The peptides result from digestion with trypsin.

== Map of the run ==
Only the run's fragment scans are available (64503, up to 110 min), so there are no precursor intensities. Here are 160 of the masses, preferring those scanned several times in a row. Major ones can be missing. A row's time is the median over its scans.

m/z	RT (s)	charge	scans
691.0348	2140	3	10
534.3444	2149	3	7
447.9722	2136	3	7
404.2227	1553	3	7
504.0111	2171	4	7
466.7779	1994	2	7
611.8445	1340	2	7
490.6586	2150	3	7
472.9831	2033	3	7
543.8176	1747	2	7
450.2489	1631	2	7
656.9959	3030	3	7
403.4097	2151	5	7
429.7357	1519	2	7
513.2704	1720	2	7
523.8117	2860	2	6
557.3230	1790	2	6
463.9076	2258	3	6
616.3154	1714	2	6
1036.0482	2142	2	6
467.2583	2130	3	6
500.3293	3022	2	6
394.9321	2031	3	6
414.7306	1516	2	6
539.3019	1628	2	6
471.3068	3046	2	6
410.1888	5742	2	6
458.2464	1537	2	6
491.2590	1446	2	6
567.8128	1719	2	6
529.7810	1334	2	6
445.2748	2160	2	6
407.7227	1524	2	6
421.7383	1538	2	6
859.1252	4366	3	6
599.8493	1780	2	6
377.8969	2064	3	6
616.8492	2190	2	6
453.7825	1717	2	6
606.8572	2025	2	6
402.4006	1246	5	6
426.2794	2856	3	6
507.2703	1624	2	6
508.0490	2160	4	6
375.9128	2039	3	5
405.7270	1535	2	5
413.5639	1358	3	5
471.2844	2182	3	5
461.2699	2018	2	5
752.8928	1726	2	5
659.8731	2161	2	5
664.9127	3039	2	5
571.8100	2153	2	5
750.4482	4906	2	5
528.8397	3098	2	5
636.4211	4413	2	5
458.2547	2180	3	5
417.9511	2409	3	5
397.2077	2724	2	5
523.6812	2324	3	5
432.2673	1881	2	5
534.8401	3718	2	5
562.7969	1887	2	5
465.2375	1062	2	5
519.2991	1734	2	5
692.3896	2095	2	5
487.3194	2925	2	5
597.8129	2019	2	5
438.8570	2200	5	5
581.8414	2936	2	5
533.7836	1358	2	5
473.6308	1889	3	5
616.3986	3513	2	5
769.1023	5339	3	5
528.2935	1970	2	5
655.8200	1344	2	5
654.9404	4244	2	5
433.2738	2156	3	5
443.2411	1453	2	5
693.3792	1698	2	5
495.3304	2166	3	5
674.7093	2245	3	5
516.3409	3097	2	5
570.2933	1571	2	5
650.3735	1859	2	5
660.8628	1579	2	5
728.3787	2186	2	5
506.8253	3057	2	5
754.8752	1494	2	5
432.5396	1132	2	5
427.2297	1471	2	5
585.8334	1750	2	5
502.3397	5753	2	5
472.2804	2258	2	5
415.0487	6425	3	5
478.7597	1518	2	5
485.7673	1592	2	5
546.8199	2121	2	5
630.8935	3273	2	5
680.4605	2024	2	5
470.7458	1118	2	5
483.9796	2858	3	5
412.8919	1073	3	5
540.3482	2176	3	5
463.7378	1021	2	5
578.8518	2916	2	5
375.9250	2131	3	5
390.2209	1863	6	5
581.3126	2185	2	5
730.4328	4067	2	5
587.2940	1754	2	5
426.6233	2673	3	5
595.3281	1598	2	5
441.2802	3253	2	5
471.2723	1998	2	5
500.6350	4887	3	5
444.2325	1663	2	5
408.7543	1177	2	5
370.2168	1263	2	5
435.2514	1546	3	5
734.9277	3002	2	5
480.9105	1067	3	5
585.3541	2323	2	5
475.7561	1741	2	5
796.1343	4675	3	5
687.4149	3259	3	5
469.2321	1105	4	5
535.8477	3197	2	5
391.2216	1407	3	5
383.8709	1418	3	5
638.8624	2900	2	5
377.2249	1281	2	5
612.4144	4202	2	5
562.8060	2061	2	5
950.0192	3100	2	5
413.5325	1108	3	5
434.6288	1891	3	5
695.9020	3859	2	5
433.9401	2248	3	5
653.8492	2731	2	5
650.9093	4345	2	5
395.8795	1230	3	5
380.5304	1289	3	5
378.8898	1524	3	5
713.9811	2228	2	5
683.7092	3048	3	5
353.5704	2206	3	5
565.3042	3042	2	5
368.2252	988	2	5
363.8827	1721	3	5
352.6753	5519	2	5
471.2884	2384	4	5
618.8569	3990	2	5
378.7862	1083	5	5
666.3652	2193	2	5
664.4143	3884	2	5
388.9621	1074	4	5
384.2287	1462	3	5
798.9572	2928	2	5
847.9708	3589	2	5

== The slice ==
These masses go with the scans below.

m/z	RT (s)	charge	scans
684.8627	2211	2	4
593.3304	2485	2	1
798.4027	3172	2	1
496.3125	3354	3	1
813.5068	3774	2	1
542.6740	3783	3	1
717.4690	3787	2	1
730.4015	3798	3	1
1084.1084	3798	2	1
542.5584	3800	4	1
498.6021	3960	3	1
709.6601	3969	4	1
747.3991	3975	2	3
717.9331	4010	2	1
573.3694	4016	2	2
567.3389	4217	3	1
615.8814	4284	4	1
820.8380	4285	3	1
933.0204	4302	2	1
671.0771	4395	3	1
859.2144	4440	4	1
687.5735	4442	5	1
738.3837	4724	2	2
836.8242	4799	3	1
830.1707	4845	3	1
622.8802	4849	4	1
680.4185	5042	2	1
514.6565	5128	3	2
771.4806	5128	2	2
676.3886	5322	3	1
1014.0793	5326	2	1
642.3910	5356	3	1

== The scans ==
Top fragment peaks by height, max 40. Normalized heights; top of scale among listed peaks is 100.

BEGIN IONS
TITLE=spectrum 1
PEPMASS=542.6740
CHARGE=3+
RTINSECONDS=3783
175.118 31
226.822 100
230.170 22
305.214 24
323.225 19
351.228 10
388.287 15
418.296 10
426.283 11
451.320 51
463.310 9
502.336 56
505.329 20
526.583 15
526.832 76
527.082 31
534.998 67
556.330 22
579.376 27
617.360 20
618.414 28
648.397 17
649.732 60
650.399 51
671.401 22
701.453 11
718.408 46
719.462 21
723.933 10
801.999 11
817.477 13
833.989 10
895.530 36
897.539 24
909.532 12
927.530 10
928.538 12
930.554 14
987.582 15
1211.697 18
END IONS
Sequences that fit:
1) (tmtpro)-ISLTQTVQK(tmtpro) - 0.99
Peak annotations: whole tag 305.21, b1 418.30, y1 451.32, b2 505.33, y2 579.38, b3 618.41, b4-H2O 701.45, b4 719.46, b6-H2O 930.55

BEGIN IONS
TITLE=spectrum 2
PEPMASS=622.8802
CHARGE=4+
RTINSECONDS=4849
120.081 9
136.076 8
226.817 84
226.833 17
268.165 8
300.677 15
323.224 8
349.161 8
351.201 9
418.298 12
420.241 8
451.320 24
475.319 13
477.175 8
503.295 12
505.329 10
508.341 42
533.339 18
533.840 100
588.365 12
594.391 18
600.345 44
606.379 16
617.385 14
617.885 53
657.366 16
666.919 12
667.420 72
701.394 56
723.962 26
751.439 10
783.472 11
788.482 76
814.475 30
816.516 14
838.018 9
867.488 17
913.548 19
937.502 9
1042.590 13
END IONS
Sequences that fit:
1) (tmtpro)-DLTK(tmtpro)PAVLEVITPTQVR - 0.99
Peak annotations: int(PAV) 268.17, y5²⁺ 300.68, y6²⁺ 351.20, b1 420.24, y4 503.30, a2 505.33, b4²⁺ 533.84, y5 600.35, a3 606.38, b6²⁺ 617.89, b7²⁺ 667.42, y6 701.39, b8²⁺ 723.96, b9²⁺ 788.48, y7 814.48, b10²⁺ 838.02, y8 913.55, y9 1042.59

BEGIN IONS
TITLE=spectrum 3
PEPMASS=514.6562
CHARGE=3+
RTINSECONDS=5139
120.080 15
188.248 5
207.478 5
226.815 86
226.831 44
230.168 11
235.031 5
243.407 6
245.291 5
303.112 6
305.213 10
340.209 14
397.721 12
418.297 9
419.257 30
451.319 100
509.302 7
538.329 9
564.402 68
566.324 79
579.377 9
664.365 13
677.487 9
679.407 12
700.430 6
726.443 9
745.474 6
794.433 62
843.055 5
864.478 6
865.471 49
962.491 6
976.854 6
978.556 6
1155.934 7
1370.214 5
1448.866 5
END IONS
Sequences that fit:
1) (tmtpro)-NFIDAIIK(tmtpro) - 0.99
Peak annotations: imm(F) 120.08, whole tag 305.21, b1 419.26, y1 451.32, a2 538.33, y2 564.40, b2 566.32, y3 677.49, b3 679.41, b4 794.43, b5 865.47, b6 978.56

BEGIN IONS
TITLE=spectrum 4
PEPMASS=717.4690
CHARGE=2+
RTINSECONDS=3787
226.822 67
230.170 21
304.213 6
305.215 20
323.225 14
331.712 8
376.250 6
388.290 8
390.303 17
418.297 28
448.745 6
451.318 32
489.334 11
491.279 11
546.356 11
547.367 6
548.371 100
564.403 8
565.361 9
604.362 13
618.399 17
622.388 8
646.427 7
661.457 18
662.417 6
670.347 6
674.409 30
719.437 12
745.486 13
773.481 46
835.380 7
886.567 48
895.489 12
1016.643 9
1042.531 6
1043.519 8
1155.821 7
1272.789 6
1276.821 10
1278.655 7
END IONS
Sequences that fit:
1) (tmtpro)-IAGQVIPK(tmtpro) - 0.98
Peak annotations: whole tag 305.22, a1 390.30, b1 418.30, y1 451.32, b2 489.33, b3 546.36, y2 548.37, y3 661.46, b4 674.41, a5 745.49, b5 773.48, b6 886.57, y7 1016.64

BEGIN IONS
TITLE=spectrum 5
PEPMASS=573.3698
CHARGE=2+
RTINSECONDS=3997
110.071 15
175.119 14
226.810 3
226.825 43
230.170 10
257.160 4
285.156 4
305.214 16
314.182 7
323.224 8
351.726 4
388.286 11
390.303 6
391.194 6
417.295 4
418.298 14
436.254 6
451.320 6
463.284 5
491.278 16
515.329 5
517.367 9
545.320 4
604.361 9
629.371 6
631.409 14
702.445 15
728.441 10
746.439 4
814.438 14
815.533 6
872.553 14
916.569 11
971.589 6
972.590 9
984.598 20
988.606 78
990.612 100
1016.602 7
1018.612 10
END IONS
Sequences that fit:
1) (tmtpro)-LVNALGVR - 0.99
Peak annotations: y1 175.12, y2-NH3 257.16, int(VNA) 285.16, whole tag 305.21, y3-NH3 314.18, a1 390.30, b1 418.30, y5 515.33, b2 517.37, y6 629.37, b3 631.41, b4 702.45, y7 728.44, b5 815.53, b6 872.55

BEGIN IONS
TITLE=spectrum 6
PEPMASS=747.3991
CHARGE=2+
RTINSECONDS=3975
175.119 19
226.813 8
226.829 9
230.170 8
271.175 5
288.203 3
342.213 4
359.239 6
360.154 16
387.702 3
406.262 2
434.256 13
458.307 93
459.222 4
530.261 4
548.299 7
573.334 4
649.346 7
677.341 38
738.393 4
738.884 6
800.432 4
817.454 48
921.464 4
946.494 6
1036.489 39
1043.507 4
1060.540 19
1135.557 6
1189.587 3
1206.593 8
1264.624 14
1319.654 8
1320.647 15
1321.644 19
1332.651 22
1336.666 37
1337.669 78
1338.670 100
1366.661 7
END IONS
Sequences that fit:
1) (tmtpro)-ENEPFDVALR - 0.99
Peak annotations: y1 175.12, y2-NH3 271.18, y2 288.20, y3-NH3 342.21, y3 359.24, int(PFD) 360.15, a1 406.26, b1 434.26, y4 458.31, int(PFDV) 459.22, int(PFDVA) 530.26, b2 548.30, y5 573.33, a3 649.35, b3 677.34, parent-H2O²⁺ 738.39, parent-NH3²⁺ 738.88, y7-NH3 800.43, y7 817.45, b5 921.46, y8 946.49, b6 1036.49, y9-NH3 1043.51, y9 1060.54, b7 1135.56, b8 1206.59

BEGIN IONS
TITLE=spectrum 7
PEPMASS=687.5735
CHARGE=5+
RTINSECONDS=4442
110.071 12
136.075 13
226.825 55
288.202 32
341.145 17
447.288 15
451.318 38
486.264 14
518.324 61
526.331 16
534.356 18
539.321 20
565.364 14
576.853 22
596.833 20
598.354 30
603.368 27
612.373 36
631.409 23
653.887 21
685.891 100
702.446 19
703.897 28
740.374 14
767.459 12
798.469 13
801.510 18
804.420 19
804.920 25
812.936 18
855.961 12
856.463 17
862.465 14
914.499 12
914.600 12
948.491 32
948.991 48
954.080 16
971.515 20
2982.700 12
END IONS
Sequences that fit:
1) (tmtpro)-AAAIAVIHTAM(ox)PAGDVW(diox)TIDQNK(tmtpro)DLR - 0.90
Peak annotations: imm(H) 110.07, y2 288.20, int(PAGD) 341.15, b2 447.29, b3 518.32, b8²⁺ 526.33, y6²⁺ 539.32, b9²⁺ 576.85, y7²⁺ 596.83, b10-H2O²⁺ 603.37, b10²⁺ 612.37, b4 631.41, b11²⁺ 685.89, b5 702.45, y9²⁺ 703.90, b6 801.51, y10-NH3²⁺ 804.42, y10-NH3²⁺ isotope 804.92, y10²⁺ 812.94, b15²⁺ 855.96, b15²⁺ isotope 856.46, y11²⁺ 862.47, b7 914.60, y13²⁺ 948.49, y13²⁺ isotope 948.99

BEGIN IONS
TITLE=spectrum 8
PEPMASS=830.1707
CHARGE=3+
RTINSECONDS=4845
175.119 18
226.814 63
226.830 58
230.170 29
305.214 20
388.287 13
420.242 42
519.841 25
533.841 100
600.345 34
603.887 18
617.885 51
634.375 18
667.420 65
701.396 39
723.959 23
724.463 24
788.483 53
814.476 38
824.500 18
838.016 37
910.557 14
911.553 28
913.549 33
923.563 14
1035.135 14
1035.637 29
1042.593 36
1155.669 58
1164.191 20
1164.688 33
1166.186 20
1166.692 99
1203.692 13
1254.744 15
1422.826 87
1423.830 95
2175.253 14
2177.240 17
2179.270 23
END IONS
Same neutral mass as scan 2, at another charge and at about the same time. Recurring here: scan 2's b8²⁺, b9²⁺, b10²⁺, y5, y6, y7, y8 and y9.
Sequences that fit:
1) (tmtpro)-DLTK(tmtpro)PAVLEVITPTQVR - 0.99
Peak annotations: y1 175.12, whole tag 305.21, b1 420.24, b4²⁺ 533.84, y5 600.35, b6²⁺ 617.89, b3 634.38, b7²⁺ 667.42, y6 701.40, b8²⁺ 723.96, b8²⁺ isotope 724.46, b9²⁺ 788.48, y7 814.48, parent-NH3³⁺ 824.50, b10²⁺ 838.02, y8 913.55, y16²⁺ 1035.14, y16²⁺ isotope 1035.64, y9 1042.59, y10 1155.67, y11 1254.74, y13 1422.83, y13 isotope 1423.83

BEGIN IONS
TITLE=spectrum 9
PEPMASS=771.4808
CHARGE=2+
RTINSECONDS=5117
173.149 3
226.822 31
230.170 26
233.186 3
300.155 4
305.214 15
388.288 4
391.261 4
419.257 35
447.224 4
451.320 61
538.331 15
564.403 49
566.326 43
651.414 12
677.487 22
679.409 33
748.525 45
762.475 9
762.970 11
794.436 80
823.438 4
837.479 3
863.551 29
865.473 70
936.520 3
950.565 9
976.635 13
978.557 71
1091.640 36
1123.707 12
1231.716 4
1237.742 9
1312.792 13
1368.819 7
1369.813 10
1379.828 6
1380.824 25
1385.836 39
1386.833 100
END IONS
Same neutral mass as scan 3, at another charge and at about the same time. Recurring here: scan 3's b2, b3, b4, b5, b6, y1, y2 and y3.
Sequences that fit:
1) (tmtpro)-NFIDAIIK(tmtpro) - 0.99
Peak annotations: int(IDA) 300.16, whole tag 305.21, a1 391.26, b1 419.26, int(FIDA) 447.22, y1 451.32, a2 538.33, y2 564.40, b2 566.33, a3 651.41, y3 677.49, b3 679.41, y4 748.53, parent-H2O²⁺ 762.48, parent-NH3²⁺ 762.97, b4 794.44, a5 837.48, y5 863.55, b5 865.47, a6 950.57, y6 976.64, b6 978.56, b7 1091.64, y7 1123.71

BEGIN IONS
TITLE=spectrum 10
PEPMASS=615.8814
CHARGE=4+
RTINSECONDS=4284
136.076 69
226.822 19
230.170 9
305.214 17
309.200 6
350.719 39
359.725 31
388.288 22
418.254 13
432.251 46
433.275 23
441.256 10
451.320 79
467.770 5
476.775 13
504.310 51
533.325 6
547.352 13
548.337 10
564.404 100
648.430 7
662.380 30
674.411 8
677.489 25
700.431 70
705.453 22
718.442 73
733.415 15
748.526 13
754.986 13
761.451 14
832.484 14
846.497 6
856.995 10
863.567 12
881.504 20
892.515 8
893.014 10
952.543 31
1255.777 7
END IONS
Sequences that fit:
1) (tmtpro)-QALTYAVNK(tmtpro)DAIIK(tmtpro) - 0.99
Peak annotations: imm(Y) 136.08, whole tag 305.21, b1 433.28, y1 451.32, b2 504.31, int(NK(tmtpro)) 547.35, int(K(tmtpro)D) 548.34, y2 564.40, y6²⁺ 648.43, int(NK(tmtpro)D) 662.38, y3 677.49, b4-H2O 700.43, y7²⁺ 705.45, b4 718.44, int(NK(tmtpro)DA) 733.42, y4 748.53, y8²⁺ 754.99, int(VNK(tmtpro)D) 761.45, b10²⁺ 857.00, b5 881.50, b11²⁺ 892.52, b11²⁺ isotope 893.01, b6 952.54

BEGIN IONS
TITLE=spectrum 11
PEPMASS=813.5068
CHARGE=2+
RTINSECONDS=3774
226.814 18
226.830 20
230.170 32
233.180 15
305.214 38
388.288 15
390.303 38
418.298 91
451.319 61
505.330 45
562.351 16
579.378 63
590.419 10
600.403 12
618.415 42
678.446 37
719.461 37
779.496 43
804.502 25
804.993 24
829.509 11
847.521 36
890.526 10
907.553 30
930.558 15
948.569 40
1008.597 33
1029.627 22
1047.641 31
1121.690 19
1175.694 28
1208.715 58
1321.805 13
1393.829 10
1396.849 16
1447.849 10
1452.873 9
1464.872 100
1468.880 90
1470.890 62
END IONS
Same neutral mass as scan 1, in a different charge state and at about the same time. Shared peaks include scan 1's b1, b2, b3, b4, y1 and y2.
Sequences that fit:
1) (tmtpro)-ISLTQTVQK(tmtpro) - 0.99
Peak annotations: whole tag 305.21, a1 390.30, b1 418.30, y1 451.32, b2 505.33, y2-NH3 562.35, y2 579.38, a3 590.42, b3-H2O 600.40, b3 618.42, y3 678.45, b4 719.46, y4 779.50, parent-H2O²⁺ 804.50, parent-NH3²⁺ 804.99, b5-H2O 829.51, b5 847.52, y5-NH3 890.53, y5 907.55, b6-H2O 930.56, b6 948.57, y6 1008.60, b7-H2O 1029.63, b7 1047.64, y7 1121.69, b8 1175.69, y8 1208.72

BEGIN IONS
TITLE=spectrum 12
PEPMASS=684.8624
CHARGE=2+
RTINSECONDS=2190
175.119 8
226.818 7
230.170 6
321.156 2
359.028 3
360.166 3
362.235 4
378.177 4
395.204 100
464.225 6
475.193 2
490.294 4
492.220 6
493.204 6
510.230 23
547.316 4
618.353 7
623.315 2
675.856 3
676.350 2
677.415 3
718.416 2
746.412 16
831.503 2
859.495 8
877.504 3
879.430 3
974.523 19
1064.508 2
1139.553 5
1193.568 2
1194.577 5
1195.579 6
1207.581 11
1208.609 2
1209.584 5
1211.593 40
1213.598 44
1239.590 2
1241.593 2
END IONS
Sequences that fit:
1) (tmtpro)-GQGAQLN(deam)GYR - 0.99
Peak annotations: y1 175.12, y2-NH3 321.16, b1 362.24, y3-NH3 378.18, y3 395.20, b2 490.29, y4-H2O 492.22, y4-NH3 493.20, y4 510.23, b3 547.32, b4 618.35, y5 623.32, parent-H2O²⁺ 675.86, parent-NH3²⁺ 676.35, a5 718.42, b5 746.41, a6 831.50, b6 859.50, y8 879.43, b7 974.52

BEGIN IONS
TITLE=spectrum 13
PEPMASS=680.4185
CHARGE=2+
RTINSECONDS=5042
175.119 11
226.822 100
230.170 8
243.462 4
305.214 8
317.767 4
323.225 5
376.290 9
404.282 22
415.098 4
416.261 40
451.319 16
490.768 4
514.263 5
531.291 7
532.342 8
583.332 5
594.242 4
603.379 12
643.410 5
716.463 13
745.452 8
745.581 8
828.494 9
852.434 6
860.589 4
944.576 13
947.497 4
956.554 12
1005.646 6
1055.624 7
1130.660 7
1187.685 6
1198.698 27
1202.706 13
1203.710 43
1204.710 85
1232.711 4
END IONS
Sequences that fit:
1) (tmtpro)-VQALLDQLR - 0.99
Peak annotations: y1 175.12, whole tag 305.21, a1 376.29, b1 404.28, y3 416.26, y4-NH3 514.26, y4 531.29, b2 532.34, b3 603.38, b4 716.46, y7 828.49, b6 944.58, y8 956.55

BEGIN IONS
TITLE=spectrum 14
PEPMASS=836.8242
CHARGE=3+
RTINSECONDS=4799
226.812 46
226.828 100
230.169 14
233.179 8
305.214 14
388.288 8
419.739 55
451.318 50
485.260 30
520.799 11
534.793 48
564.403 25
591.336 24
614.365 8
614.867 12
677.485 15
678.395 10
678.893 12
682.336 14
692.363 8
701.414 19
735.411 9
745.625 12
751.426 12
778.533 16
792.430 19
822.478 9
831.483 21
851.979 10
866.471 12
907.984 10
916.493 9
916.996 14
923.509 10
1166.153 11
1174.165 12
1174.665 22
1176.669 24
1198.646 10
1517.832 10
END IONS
Sequences that fit:
1) (tmtpro)-DFDK(tmtpro)LQNNFTIIK(tmtpro) - 0.99
Peak annotations: whole tag 305.21, y1 451.32, y2 564.40, b5²⁺ 614.37, y3 677.49, b6²⁺ 678.40, b6²⁺ isotope 678.89, b3 682.34, b7²⁺ 735.41, y4 778.53, b8²⁺ 792.43, b10-NH3²⁺ 907.98, b10²⁺ 916.49, b10²⁺ isotope 917.00

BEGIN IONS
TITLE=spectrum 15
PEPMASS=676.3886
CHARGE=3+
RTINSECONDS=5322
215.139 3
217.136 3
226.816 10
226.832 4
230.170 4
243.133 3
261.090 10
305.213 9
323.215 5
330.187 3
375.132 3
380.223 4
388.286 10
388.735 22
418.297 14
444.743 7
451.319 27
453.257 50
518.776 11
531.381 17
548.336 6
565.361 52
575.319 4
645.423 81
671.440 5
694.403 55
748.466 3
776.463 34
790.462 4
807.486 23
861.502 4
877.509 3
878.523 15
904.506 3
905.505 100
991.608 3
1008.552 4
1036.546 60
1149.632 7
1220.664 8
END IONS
Sequences that fit:
1) (tmtpro)-LLNMEMLAIENK(tmtpro) - 0.99
Peak annotations: int(IE-CO) 215.14, int(IE) 243.13, int(ME) 261.09, whole tag 305.21, int(NME) 375.13, b1 418.30, y1 451.32, b2 531.38, y2-NH3 548.34, y2 565.36, b3 645.42, y3 694.40, a4 748.47, b4 776.46, y4-NH3 790.46, y4 807.49, y5-NH3 861.50, a5 877.51, y5 878.52, b5 905.51, y6 991.61, a6 1008.55, b6 1036.55, b7 1149.63, b8 1220.66

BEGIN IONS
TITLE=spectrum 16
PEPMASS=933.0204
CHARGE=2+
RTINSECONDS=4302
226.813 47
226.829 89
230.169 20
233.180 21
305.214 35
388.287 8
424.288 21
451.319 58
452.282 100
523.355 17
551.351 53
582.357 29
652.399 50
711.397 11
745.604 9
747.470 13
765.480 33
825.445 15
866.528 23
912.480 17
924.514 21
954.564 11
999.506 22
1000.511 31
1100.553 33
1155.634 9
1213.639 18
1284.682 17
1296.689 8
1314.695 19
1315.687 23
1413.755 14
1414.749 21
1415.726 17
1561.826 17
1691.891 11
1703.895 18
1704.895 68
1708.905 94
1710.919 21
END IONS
Sequences that fit:
1) (tmtpro)-FVTLTSSNEMK(tmtpro) - 0.99
Peak annotations: whole tag 305.21, a1 424.29, y1 451.32, b1 452.28, a2 523.36, b2 551.35, y2 582.36, b3 652.40, y3 711.40, b4-H2O 747.47, b4 765.48, y4 825.45, b5 866.53, y5 912.48, parent-NH3²⁺ 924.51, y6 999.51, y7 1100.55, y8 1213.64, y9-H2O 1296.69, y9 1314.70, y10 1413.76, y10 isotope 1414.75

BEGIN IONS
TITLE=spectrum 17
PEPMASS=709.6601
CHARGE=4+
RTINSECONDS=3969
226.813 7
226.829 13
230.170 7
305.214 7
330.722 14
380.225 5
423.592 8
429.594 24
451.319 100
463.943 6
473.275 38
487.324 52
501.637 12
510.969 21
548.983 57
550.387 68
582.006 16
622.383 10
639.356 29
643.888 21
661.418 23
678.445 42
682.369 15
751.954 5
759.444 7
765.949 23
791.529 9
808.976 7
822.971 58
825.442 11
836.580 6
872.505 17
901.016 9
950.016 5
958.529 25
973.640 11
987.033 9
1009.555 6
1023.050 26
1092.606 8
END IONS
Sequences that fit:
1) (tmtpro)-VK(tmtpro)HPSEMLNVGDEIQVK(tmtpro) - 0.99
Peak annotations: whole tag 305.21, b6³⁺ 429.59, y1 451.32, b7³⁺ 473.28, b3²⁺ 487.32, b8³⁺ 510.97, b9³⁺ 548.98, y2 550.39, b10³⁺ 582.01, b12³⁺ 639.36, b6²⁺ 643.89, y3-NH3 661.42, y3 678.45, b13³⁺ 682.37, b8²⁺ 765.95, y4 791.53, b9²⁺ 822.97, b2 836.58, b10²⁺ 872.51, b11²⁺ 901.02, b12-NH3²⁺ 950.02, b12²⁺ 958.53, b3 973.64, b13²⁺ 1023.05
Another precursor seems to contribute: (tmtpro)-SVNYGPLGYIHNGK(tmtpro) (3+, m/z 709.73): y3 622.38, y4 759.44, b5 825.44, y7 1092.61

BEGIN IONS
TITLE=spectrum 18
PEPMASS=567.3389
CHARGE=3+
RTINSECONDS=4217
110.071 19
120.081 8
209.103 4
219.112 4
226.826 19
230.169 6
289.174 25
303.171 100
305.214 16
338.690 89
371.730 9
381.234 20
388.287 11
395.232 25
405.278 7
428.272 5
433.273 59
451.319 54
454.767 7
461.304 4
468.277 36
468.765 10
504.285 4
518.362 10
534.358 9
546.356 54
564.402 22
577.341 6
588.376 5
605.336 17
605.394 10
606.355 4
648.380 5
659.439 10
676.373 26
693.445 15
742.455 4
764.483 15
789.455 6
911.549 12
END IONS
Sequences that fit:
1) (tmtpro)-YHAIFAEIK(tmtpro) - 0.99
Peak annotations: imm(H) 110.07, imm(F) 120.08, int(HA) 209.10, int(FA) 219.11, b2²⁺ 303.17, whole tag 305.21, b3²⁺ 338.69, b4²⁺ 395.23, y1 451.32, b1 468.28, b5²⁺ 468.77, b6²⁺ 504.29, y2 564.40, a2 577.34, b2 605.34, a3 648.38, b3 676.37, y3 693.45, y4 764.48, b4 789.46, y5 911.55

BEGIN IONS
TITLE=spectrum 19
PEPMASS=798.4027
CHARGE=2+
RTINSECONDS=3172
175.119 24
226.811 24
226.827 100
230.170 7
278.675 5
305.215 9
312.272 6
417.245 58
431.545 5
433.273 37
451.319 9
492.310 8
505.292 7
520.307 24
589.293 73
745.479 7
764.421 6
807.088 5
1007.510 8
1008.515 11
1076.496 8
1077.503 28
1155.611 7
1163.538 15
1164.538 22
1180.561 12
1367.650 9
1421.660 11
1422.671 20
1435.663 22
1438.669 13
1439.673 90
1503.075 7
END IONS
Sequences that fit:
1) (tmtpro)-QSPFQDGDLER - 0.99
Peak annotations: y1 175.12, whole tag 305.22, y3 417.25, b1 433.27, a2 492.31, b2 520.31, y5 589.29, b4 764.42, b6 1007.51, y9 1076.50, y10 1163.54

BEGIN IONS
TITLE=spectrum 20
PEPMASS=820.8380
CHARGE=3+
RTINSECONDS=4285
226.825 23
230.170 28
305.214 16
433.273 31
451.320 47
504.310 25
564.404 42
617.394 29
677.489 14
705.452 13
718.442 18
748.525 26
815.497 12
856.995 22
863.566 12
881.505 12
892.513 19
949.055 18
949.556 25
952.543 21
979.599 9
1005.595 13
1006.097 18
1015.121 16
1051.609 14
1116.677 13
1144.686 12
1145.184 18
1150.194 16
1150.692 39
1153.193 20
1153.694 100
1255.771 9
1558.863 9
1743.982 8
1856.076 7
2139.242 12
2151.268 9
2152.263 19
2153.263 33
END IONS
The same neutral mass as scan 10, at another charge and at about the same time. Recurring here: that scan's b6, b10²⁺, b11²⁺, y1, y2, y3, y4 and y7²⁺.
Sequences that fit:
1) (tmtpro)-QALTYAVNK(tmtpro)DAIIK(tmtpro) - 0.99
Peak annotations: whole tag 305.21, b1 433.27, y1 451.32, b2 504.31, y2 564.40, b3 617.39, y3 677.49, y7²⁺ 705.45, b4 718.44, y4 748.53, b10²⁺ 857.00, b5 881.51, b11²⁺ 892.51, b12²⁺ 949.06, b12²⁺ isotope 949.56, b6 952.54, b13²⁺ 1005.60, b13²⁺ isotope 1006.10, b7 1051.61

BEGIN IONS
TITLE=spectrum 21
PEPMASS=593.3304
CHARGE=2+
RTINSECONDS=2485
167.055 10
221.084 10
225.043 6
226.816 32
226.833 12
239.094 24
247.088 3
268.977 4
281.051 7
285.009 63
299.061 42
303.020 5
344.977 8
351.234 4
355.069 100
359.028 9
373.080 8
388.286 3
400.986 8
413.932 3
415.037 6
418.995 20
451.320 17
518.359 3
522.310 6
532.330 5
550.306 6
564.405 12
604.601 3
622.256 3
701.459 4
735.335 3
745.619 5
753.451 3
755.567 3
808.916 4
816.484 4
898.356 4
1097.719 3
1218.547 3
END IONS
Sequences that fit: no reliable match

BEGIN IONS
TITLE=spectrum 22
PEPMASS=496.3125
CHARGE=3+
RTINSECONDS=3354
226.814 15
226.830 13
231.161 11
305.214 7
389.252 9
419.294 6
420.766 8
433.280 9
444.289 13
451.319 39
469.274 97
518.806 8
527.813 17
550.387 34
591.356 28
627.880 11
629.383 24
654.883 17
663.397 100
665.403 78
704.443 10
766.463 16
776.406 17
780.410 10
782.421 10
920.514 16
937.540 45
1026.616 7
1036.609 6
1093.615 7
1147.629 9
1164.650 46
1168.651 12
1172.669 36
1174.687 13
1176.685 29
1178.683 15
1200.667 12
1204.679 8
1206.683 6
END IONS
Sequences that fit:
1) (tmtpro)-RFITDVK(tmtpro) - 0.99
Peak annotations: b1²⁺ 231.16, whole tag 305.21, y1 451.32, b5²⁺ 469.27, b6²⁺ 518.81, y2 550.39, b2-NH3 591.36, b3-NH3 704.44, y4 766.46, b5-NH3 920.51, b5 937.54, y6 1026.62, b6 1036.61

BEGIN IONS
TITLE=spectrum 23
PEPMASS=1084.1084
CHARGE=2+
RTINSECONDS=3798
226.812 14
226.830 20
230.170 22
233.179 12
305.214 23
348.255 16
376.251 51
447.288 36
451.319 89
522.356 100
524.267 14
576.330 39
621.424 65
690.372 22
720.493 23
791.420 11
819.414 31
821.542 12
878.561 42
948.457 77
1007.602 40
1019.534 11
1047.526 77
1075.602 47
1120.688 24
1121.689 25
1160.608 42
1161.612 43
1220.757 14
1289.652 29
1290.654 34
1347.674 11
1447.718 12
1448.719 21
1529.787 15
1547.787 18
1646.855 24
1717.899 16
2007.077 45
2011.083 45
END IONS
Sequences that fit:
1) (tmtpro)-AAENEEVIEGTVVAK(tmtpro) - 0.99
Peak annotations: whole tag 305.21, a1 348.26, b1 376.25, b2 447.29, y1 451.32, y2 522.36, b3 576.33, y3 621.42, b4 690.37, y4 720.49, a5 791.42, b5 819.41, y5 821.54, y6 878.56, b6 948.46, y7 1007.60, a7 1019.53, b7 1047.53, parent-NH3²⁺ 1075.60, y8 1120.69, y8 isotope 1121.69, b8 1160.61, b8 isotope 1161.61, b9 1289.65, b9 isotope 1290.65, b11 1447.72, b11 isotope 1448.72

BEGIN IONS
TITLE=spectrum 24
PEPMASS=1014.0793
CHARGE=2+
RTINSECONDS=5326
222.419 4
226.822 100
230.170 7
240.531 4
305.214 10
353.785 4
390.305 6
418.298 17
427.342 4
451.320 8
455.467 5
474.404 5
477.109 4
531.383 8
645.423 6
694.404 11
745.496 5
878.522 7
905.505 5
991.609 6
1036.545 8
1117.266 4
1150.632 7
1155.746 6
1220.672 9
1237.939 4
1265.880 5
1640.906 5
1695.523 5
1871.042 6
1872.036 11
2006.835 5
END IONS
The same neutral mass as scan 15, at another charge and at about the same time. The peaks in common include that scan's b3, b5, b6, b8, y1, y3, y5 and y6.
Sequences that fit:
1) (tmtpro)-LLNMEMLAIENK(tmtpro) - 0.99
Peak annotations: whole tag 305.21, a1 390.31, b1 418.30, y1 451.32, b2 531.38, b3 645.42, y3 694.40, y5 878.52, b5 905.51, y6 991.61, b6 1036.55, b8 1220.67

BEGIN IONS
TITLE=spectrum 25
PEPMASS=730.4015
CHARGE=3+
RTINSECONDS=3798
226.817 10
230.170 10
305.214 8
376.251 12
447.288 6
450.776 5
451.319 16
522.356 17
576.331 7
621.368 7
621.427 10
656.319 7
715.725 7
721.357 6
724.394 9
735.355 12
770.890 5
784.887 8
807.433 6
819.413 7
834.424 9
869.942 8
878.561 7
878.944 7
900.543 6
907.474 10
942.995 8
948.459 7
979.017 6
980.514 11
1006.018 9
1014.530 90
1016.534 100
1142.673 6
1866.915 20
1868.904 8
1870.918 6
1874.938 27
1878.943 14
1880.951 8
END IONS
Compared with scan 23, this peptide measures about 21.98 Da heavier. The peaks in common include that scan's b2, b3, b5, b6, y1, y2, y3 and y6. Shifted by that mass: scan 23's y8 to 1142.67.
Sequences that fit:
1) (tmtpro)-AAENEEVIEGTVVAK(tmtpro), carrying a sodium ion in place of a proton (+21.982 Da) at an undetermined site - 0.90
Peak annotations: whole tag 305.21, b1 376.25, b2 447.29, y1 451.32, y2 522.36, b3 576.33, y9²⁺ 621.37, y3 621.43, parent-H2O³⁺ 724.39, y12²⁺ 807.43, b5 819.41, y6 878.56, y14²⁺ 907.47, b6 948.46, y8 1142.67

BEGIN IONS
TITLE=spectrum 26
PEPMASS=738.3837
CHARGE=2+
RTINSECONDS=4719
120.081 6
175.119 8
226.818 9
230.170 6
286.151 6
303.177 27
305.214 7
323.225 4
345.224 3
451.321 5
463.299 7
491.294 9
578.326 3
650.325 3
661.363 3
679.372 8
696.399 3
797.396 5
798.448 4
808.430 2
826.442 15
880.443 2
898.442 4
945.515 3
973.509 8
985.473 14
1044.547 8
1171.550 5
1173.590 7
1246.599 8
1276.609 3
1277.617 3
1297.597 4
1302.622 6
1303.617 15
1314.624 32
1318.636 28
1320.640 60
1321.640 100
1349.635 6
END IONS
Sequences that fit:
1) (tmtpro)-WSTFFAEQR - 0.99
Peak annotations: imm(F) 120.08, y1 175.12, y2-NH3 286.15, y2 303.18, whole tag 305.21, a1 463.30, b1 491.29, b2 578.33, y5 650.33, b3-H2O 661.36, b3 679.37, y6 797.40, a4 798.45, b4-H2O 808.43, b4 826.44, y7 898.44, a5 945.52, b5 973.51, y8 985.47, b6 1044.55, b7 1173.59

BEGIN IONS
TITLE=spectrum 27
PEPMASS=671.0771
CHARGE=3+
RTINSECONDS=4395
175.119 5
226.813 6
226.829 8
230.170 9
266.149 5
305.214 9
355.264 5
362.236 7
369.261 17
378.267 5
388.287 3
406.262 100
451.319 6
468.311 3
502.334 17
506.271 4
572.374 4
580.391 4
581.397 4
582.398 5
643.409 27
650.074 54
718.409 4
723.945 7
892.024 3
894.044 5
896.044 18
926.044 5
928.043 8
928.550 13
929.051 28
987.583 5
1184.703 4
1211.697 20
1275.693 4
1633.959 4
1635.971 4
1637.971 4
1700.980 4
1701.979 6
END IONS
Sequences that fit:
1) (tmtpro)-EITIAAAK(tmtpro)VPSFR - 0.60
Peak annotations: y1 175.12, whole tag 305.21, a1 406.26, y4 506.27, y11-H2O²⁺ 723.95

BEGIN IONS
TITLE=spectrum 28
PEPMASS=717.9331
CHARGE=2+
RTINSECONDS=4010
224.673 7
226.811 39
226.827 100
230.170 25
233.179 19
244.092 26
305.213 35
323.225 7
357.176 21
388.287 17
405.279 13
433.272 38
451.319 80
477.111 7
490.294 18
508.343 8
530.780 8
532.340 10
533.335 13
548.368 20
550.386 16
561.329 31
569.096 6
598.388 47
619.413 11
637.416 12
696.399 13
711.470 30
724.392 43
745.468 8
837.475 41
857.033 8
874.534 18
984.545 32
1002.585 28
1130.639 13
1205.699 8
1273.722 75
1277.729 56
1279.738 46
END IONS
Sequences that fit:
1) (tmtpro)-QGAYLFK(tmtpro) - 0.99
Peak annotations: whole tag 305.21, a1 405.28, b1 433.27, y1 451.32, b2 490.29, a3 533.34, b3 561.33, y2 598.39, a4 696.40, y3 711.47, b4 724.39, b5 837.48, y4 874.53, b6 984.55, y6 1002.59

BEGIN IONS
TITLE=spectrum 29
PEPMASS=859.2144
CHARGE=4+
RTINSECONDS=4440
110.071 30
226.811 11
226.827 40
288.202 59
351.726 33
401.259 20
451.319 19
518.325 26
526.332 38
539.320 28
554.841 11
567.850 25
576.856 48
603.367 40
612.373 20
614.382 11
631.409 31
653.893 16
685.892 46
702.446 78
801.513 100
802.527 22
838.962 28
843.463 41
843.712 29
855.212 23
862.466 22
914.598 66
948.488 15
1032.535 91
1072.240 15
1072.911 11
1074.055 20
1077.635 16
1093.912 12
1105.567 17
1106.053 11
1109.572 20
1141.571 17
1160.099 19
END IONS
Same neutral mass as scan 7, at another charge and at about the same time. Shared peaks include that scan's b8²⁺, b9²⁺, b10²⁺, b11²⁺, y2, y6²⁺, y11²⁺ and y13²⁺.
Sequences that fit:
1) (tmtpro)-AAAIAVIHTAM(ox)PAGDVW(diox)TIDQNK(tmtpro)DLR - 0.80
Peak annotations: imm(H) 110.07, y2 288.20, b3 518.33, b8²⁺ 526.33, y6²⁺ 539.32, b9-H2O²⁺ 567.85, b9²⁺ 576.86, b10-H2O²⁺ 603.37, b10²⁺ 612.37, b4 631.41, b11²⁺ 685.89, b5 702.45, b6 801.51, y11²⁺ 862.47, b7 914.60, y13²⁺ 948.49, y15²⁺ 1032.54, y16-CH4SO²⁺ 1074.06, y6 1077.64, y16²⁺ 1106.05, y17-CH4SO²⁺ 1109.57, y17²⁺ 1141.57

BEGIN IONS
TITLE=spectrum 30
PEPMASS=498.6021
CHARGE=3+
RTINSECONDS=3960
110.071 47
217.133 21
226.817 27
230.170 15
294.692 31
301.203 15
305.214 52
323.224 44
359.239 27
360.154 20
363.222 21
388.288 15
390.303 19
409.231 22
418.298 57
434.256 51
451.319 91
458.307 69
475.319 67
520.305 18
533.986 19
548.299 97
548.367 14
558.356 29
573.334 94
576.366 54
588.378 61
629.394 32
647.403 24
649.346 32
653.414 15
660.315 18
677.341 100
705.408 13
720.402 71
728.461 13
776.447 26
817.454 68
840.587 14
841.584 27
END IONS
The same neutral mass as scan 6, at another charge and at about the same time. Recurring here: scan 6's b1, b2, b3, y3, y4, y5 and y7.
Sequences that fit:
1) (tmtpro)-ENEPFDVALR - 0.99
Peak annotations: whole tag 305.21, y3 359.24, int(PFD) 360.15, y7²⁺ 409.23, b1 434.26, y4 458.31, a2 520.31, b2 548.30, y5 573.33, a3 649.35, b3-NH3 660.32, b3 677.34, y6 720.40, y7 817.45

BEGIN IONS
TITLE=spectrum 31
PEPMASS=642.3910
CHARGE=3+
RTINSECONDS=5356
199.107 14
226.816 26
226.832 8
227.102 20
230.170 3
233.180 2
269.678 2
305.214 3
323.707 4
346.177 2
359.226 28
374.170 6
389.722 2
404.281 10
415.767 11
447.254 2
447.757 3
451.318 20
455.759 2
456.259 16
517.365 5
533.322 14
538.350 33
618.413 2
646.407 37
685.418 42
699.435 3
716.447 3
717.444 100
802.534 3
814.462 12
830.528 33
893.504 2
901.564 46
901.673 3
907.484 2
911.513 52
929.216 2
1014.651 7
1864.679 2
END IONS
Sequences that fit:
1) (tmtpro)-VELALALPEFSK(tmtpro) - 0.99
Peak annotations: int(PE-CO) 199.11, int(PE) 227.10, y2²⁺ 269.68, whole tag 305.21, int(PEF) 374.17, b1 404.28, y5-H2O²⁺ 447.25, y1 451.32, y5²⁺ 456.26, b2 533.32, y2 538.35, a3 618.41, b3 646.41, y3 685.42, b4-H2O 699.44, b4 717.44, a5 802.53, y4 814.46, b5 830.53, y5-H2O 893.50, b6 901.56, y5 911.51, b7 1014.65

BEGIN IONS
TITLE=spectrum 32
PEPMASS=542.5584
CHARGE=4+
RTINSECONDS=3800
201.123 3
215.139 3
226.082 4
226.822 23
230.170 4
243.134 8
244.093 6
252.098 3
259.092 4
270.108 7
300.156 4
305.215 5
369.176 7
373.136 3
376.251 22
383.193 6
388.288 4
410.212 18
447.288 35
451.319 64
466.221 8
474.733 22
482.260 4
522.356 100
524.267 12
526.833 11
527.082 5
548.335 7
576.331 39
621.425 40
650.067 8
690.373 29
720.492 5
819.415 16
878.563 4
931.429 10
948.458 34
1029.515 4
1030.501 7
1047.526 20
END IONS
The same neutral mass as scan 23, at another charge and at about the same time. Recurring here: scan 23's b5, b6, b7, y1, y2, y3, y4 and y6.
Sequences that fit:
1) (tmtpro)-AAENEEVIEGTVVAK(tmtpro) - 0.99
Peak annotations: int(TV) 201.12, int(IE-CO) 215.14, int(EN-H2O) 226.08, int(IE) 243.13, int(EN) 244.09, int(EE) 259.09, int(IEG) 300.16, whole tag 305.22, int(ENE) 373.14, b1 376.25, b2 447.29, y1 451.32, y2 522.36, a3 548.34, b3 576.33, y3 621.43, b4 690.37, y4 720.49, b5 819.42, y6 878.56, b6-NH3 931.43, b6 948.46, b7-H2O 1029.52, b7-NH3 1030.50, b7 1047.53

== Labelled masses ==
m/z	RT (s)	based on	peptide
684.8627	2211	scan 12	(tmtpro)-GQGAQLN(deam)GYR
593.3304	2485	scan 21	not assigned
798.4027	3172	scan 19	(tmtpro)-QSPFQDGDLER
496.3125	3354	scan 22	(tmtpro)-RFITDVK(tmtpro)
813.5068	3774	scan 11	(tmtpro)-ISLTQTVQK(tmtpro)
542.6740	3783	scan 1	(tmtpro)-ISLTQTVQK(tmtpro)
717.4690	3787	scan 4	(tmtpro)-IAGQVIPK(tmtpro)
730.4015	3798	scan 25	(tmtpro)-AAENEEVIEGTVVAK(tmtpro) + a sodium ion in place of a proton (+21.982 Da) (site open)
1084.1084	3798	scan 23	(tmtpro)-AAENEEVIEGTVVAK(tmtpro)
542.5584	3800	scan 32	(tmtpro)-AAENEEVIEGTVVAK(tmtpro)
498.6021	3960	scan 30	(tmtpro)-ENEPFDVALR
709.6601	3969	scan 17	(tmtpro)-VK(tmtpro)HPSEMLNVGDEIQVK(tmtpro)
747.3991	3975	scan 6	(tmtpro)-ENEPFDVALR
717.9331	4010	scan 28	(tmtpro)-QGAYLFK(tmtpro)
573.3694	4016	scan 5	(tmtpro)-LVNALGVR
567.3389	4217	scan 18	(tmtpro)-YHAIFAEIK(tmtpro)
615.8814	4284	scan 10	(tmtpro)-QALTYAVNK(tmtpro)DAIIK(tmtpro)
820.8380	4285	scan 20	(tmtpro)-QALTYAVNK(tmtpro)DAIIK(tmtpro)
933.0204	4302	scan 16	(tmtpro)-FVTLTSSNEMK(tmtpro)
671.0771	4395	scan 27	(tmtpro)-EITIAAAK(tmtpro)VPSFR (uncertain)
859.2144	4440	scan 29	(tmtpro)-AAAIAVIHTAM(ox)PAGDVW(diox)TIDQNK(tmtpro)DLR (uncertain)
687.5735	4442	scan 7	(tmtpro)-AAAIAVIHTAM(ox)PAGDVW(diox)TIDQNK(tmtpro)DLR
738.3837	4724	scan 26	(tmtpro)-WSTFFAEQR
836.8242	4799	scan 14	(tmtpro)-DFDK(tmtpro)LQNNFTIIK(tmtpro)
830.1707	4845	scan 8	(tmtpro)-DLTK(tmtpro)PAVLEVITPTQVR
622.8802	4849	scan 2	(tmtpro)-DLTK(tmtpro)PAVLEVITPTQVR
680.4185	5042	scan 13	(tmtpro)-VQALLDQLR
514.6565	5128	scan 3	(tmtpro)-NFIDAIIK(tmtpro)
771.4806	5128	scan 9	(tmtpro)-NFIDAIIK(tmtpro)
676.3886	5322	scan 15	(tmtpro)-LLNMEMLAIENK(tmtpro)
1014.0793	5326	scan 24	(tmtpro)-LLNMEMLAIENK(tmtpro)
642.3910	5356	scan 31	(tmtpro)-VELALALPEFSK(tmtpro)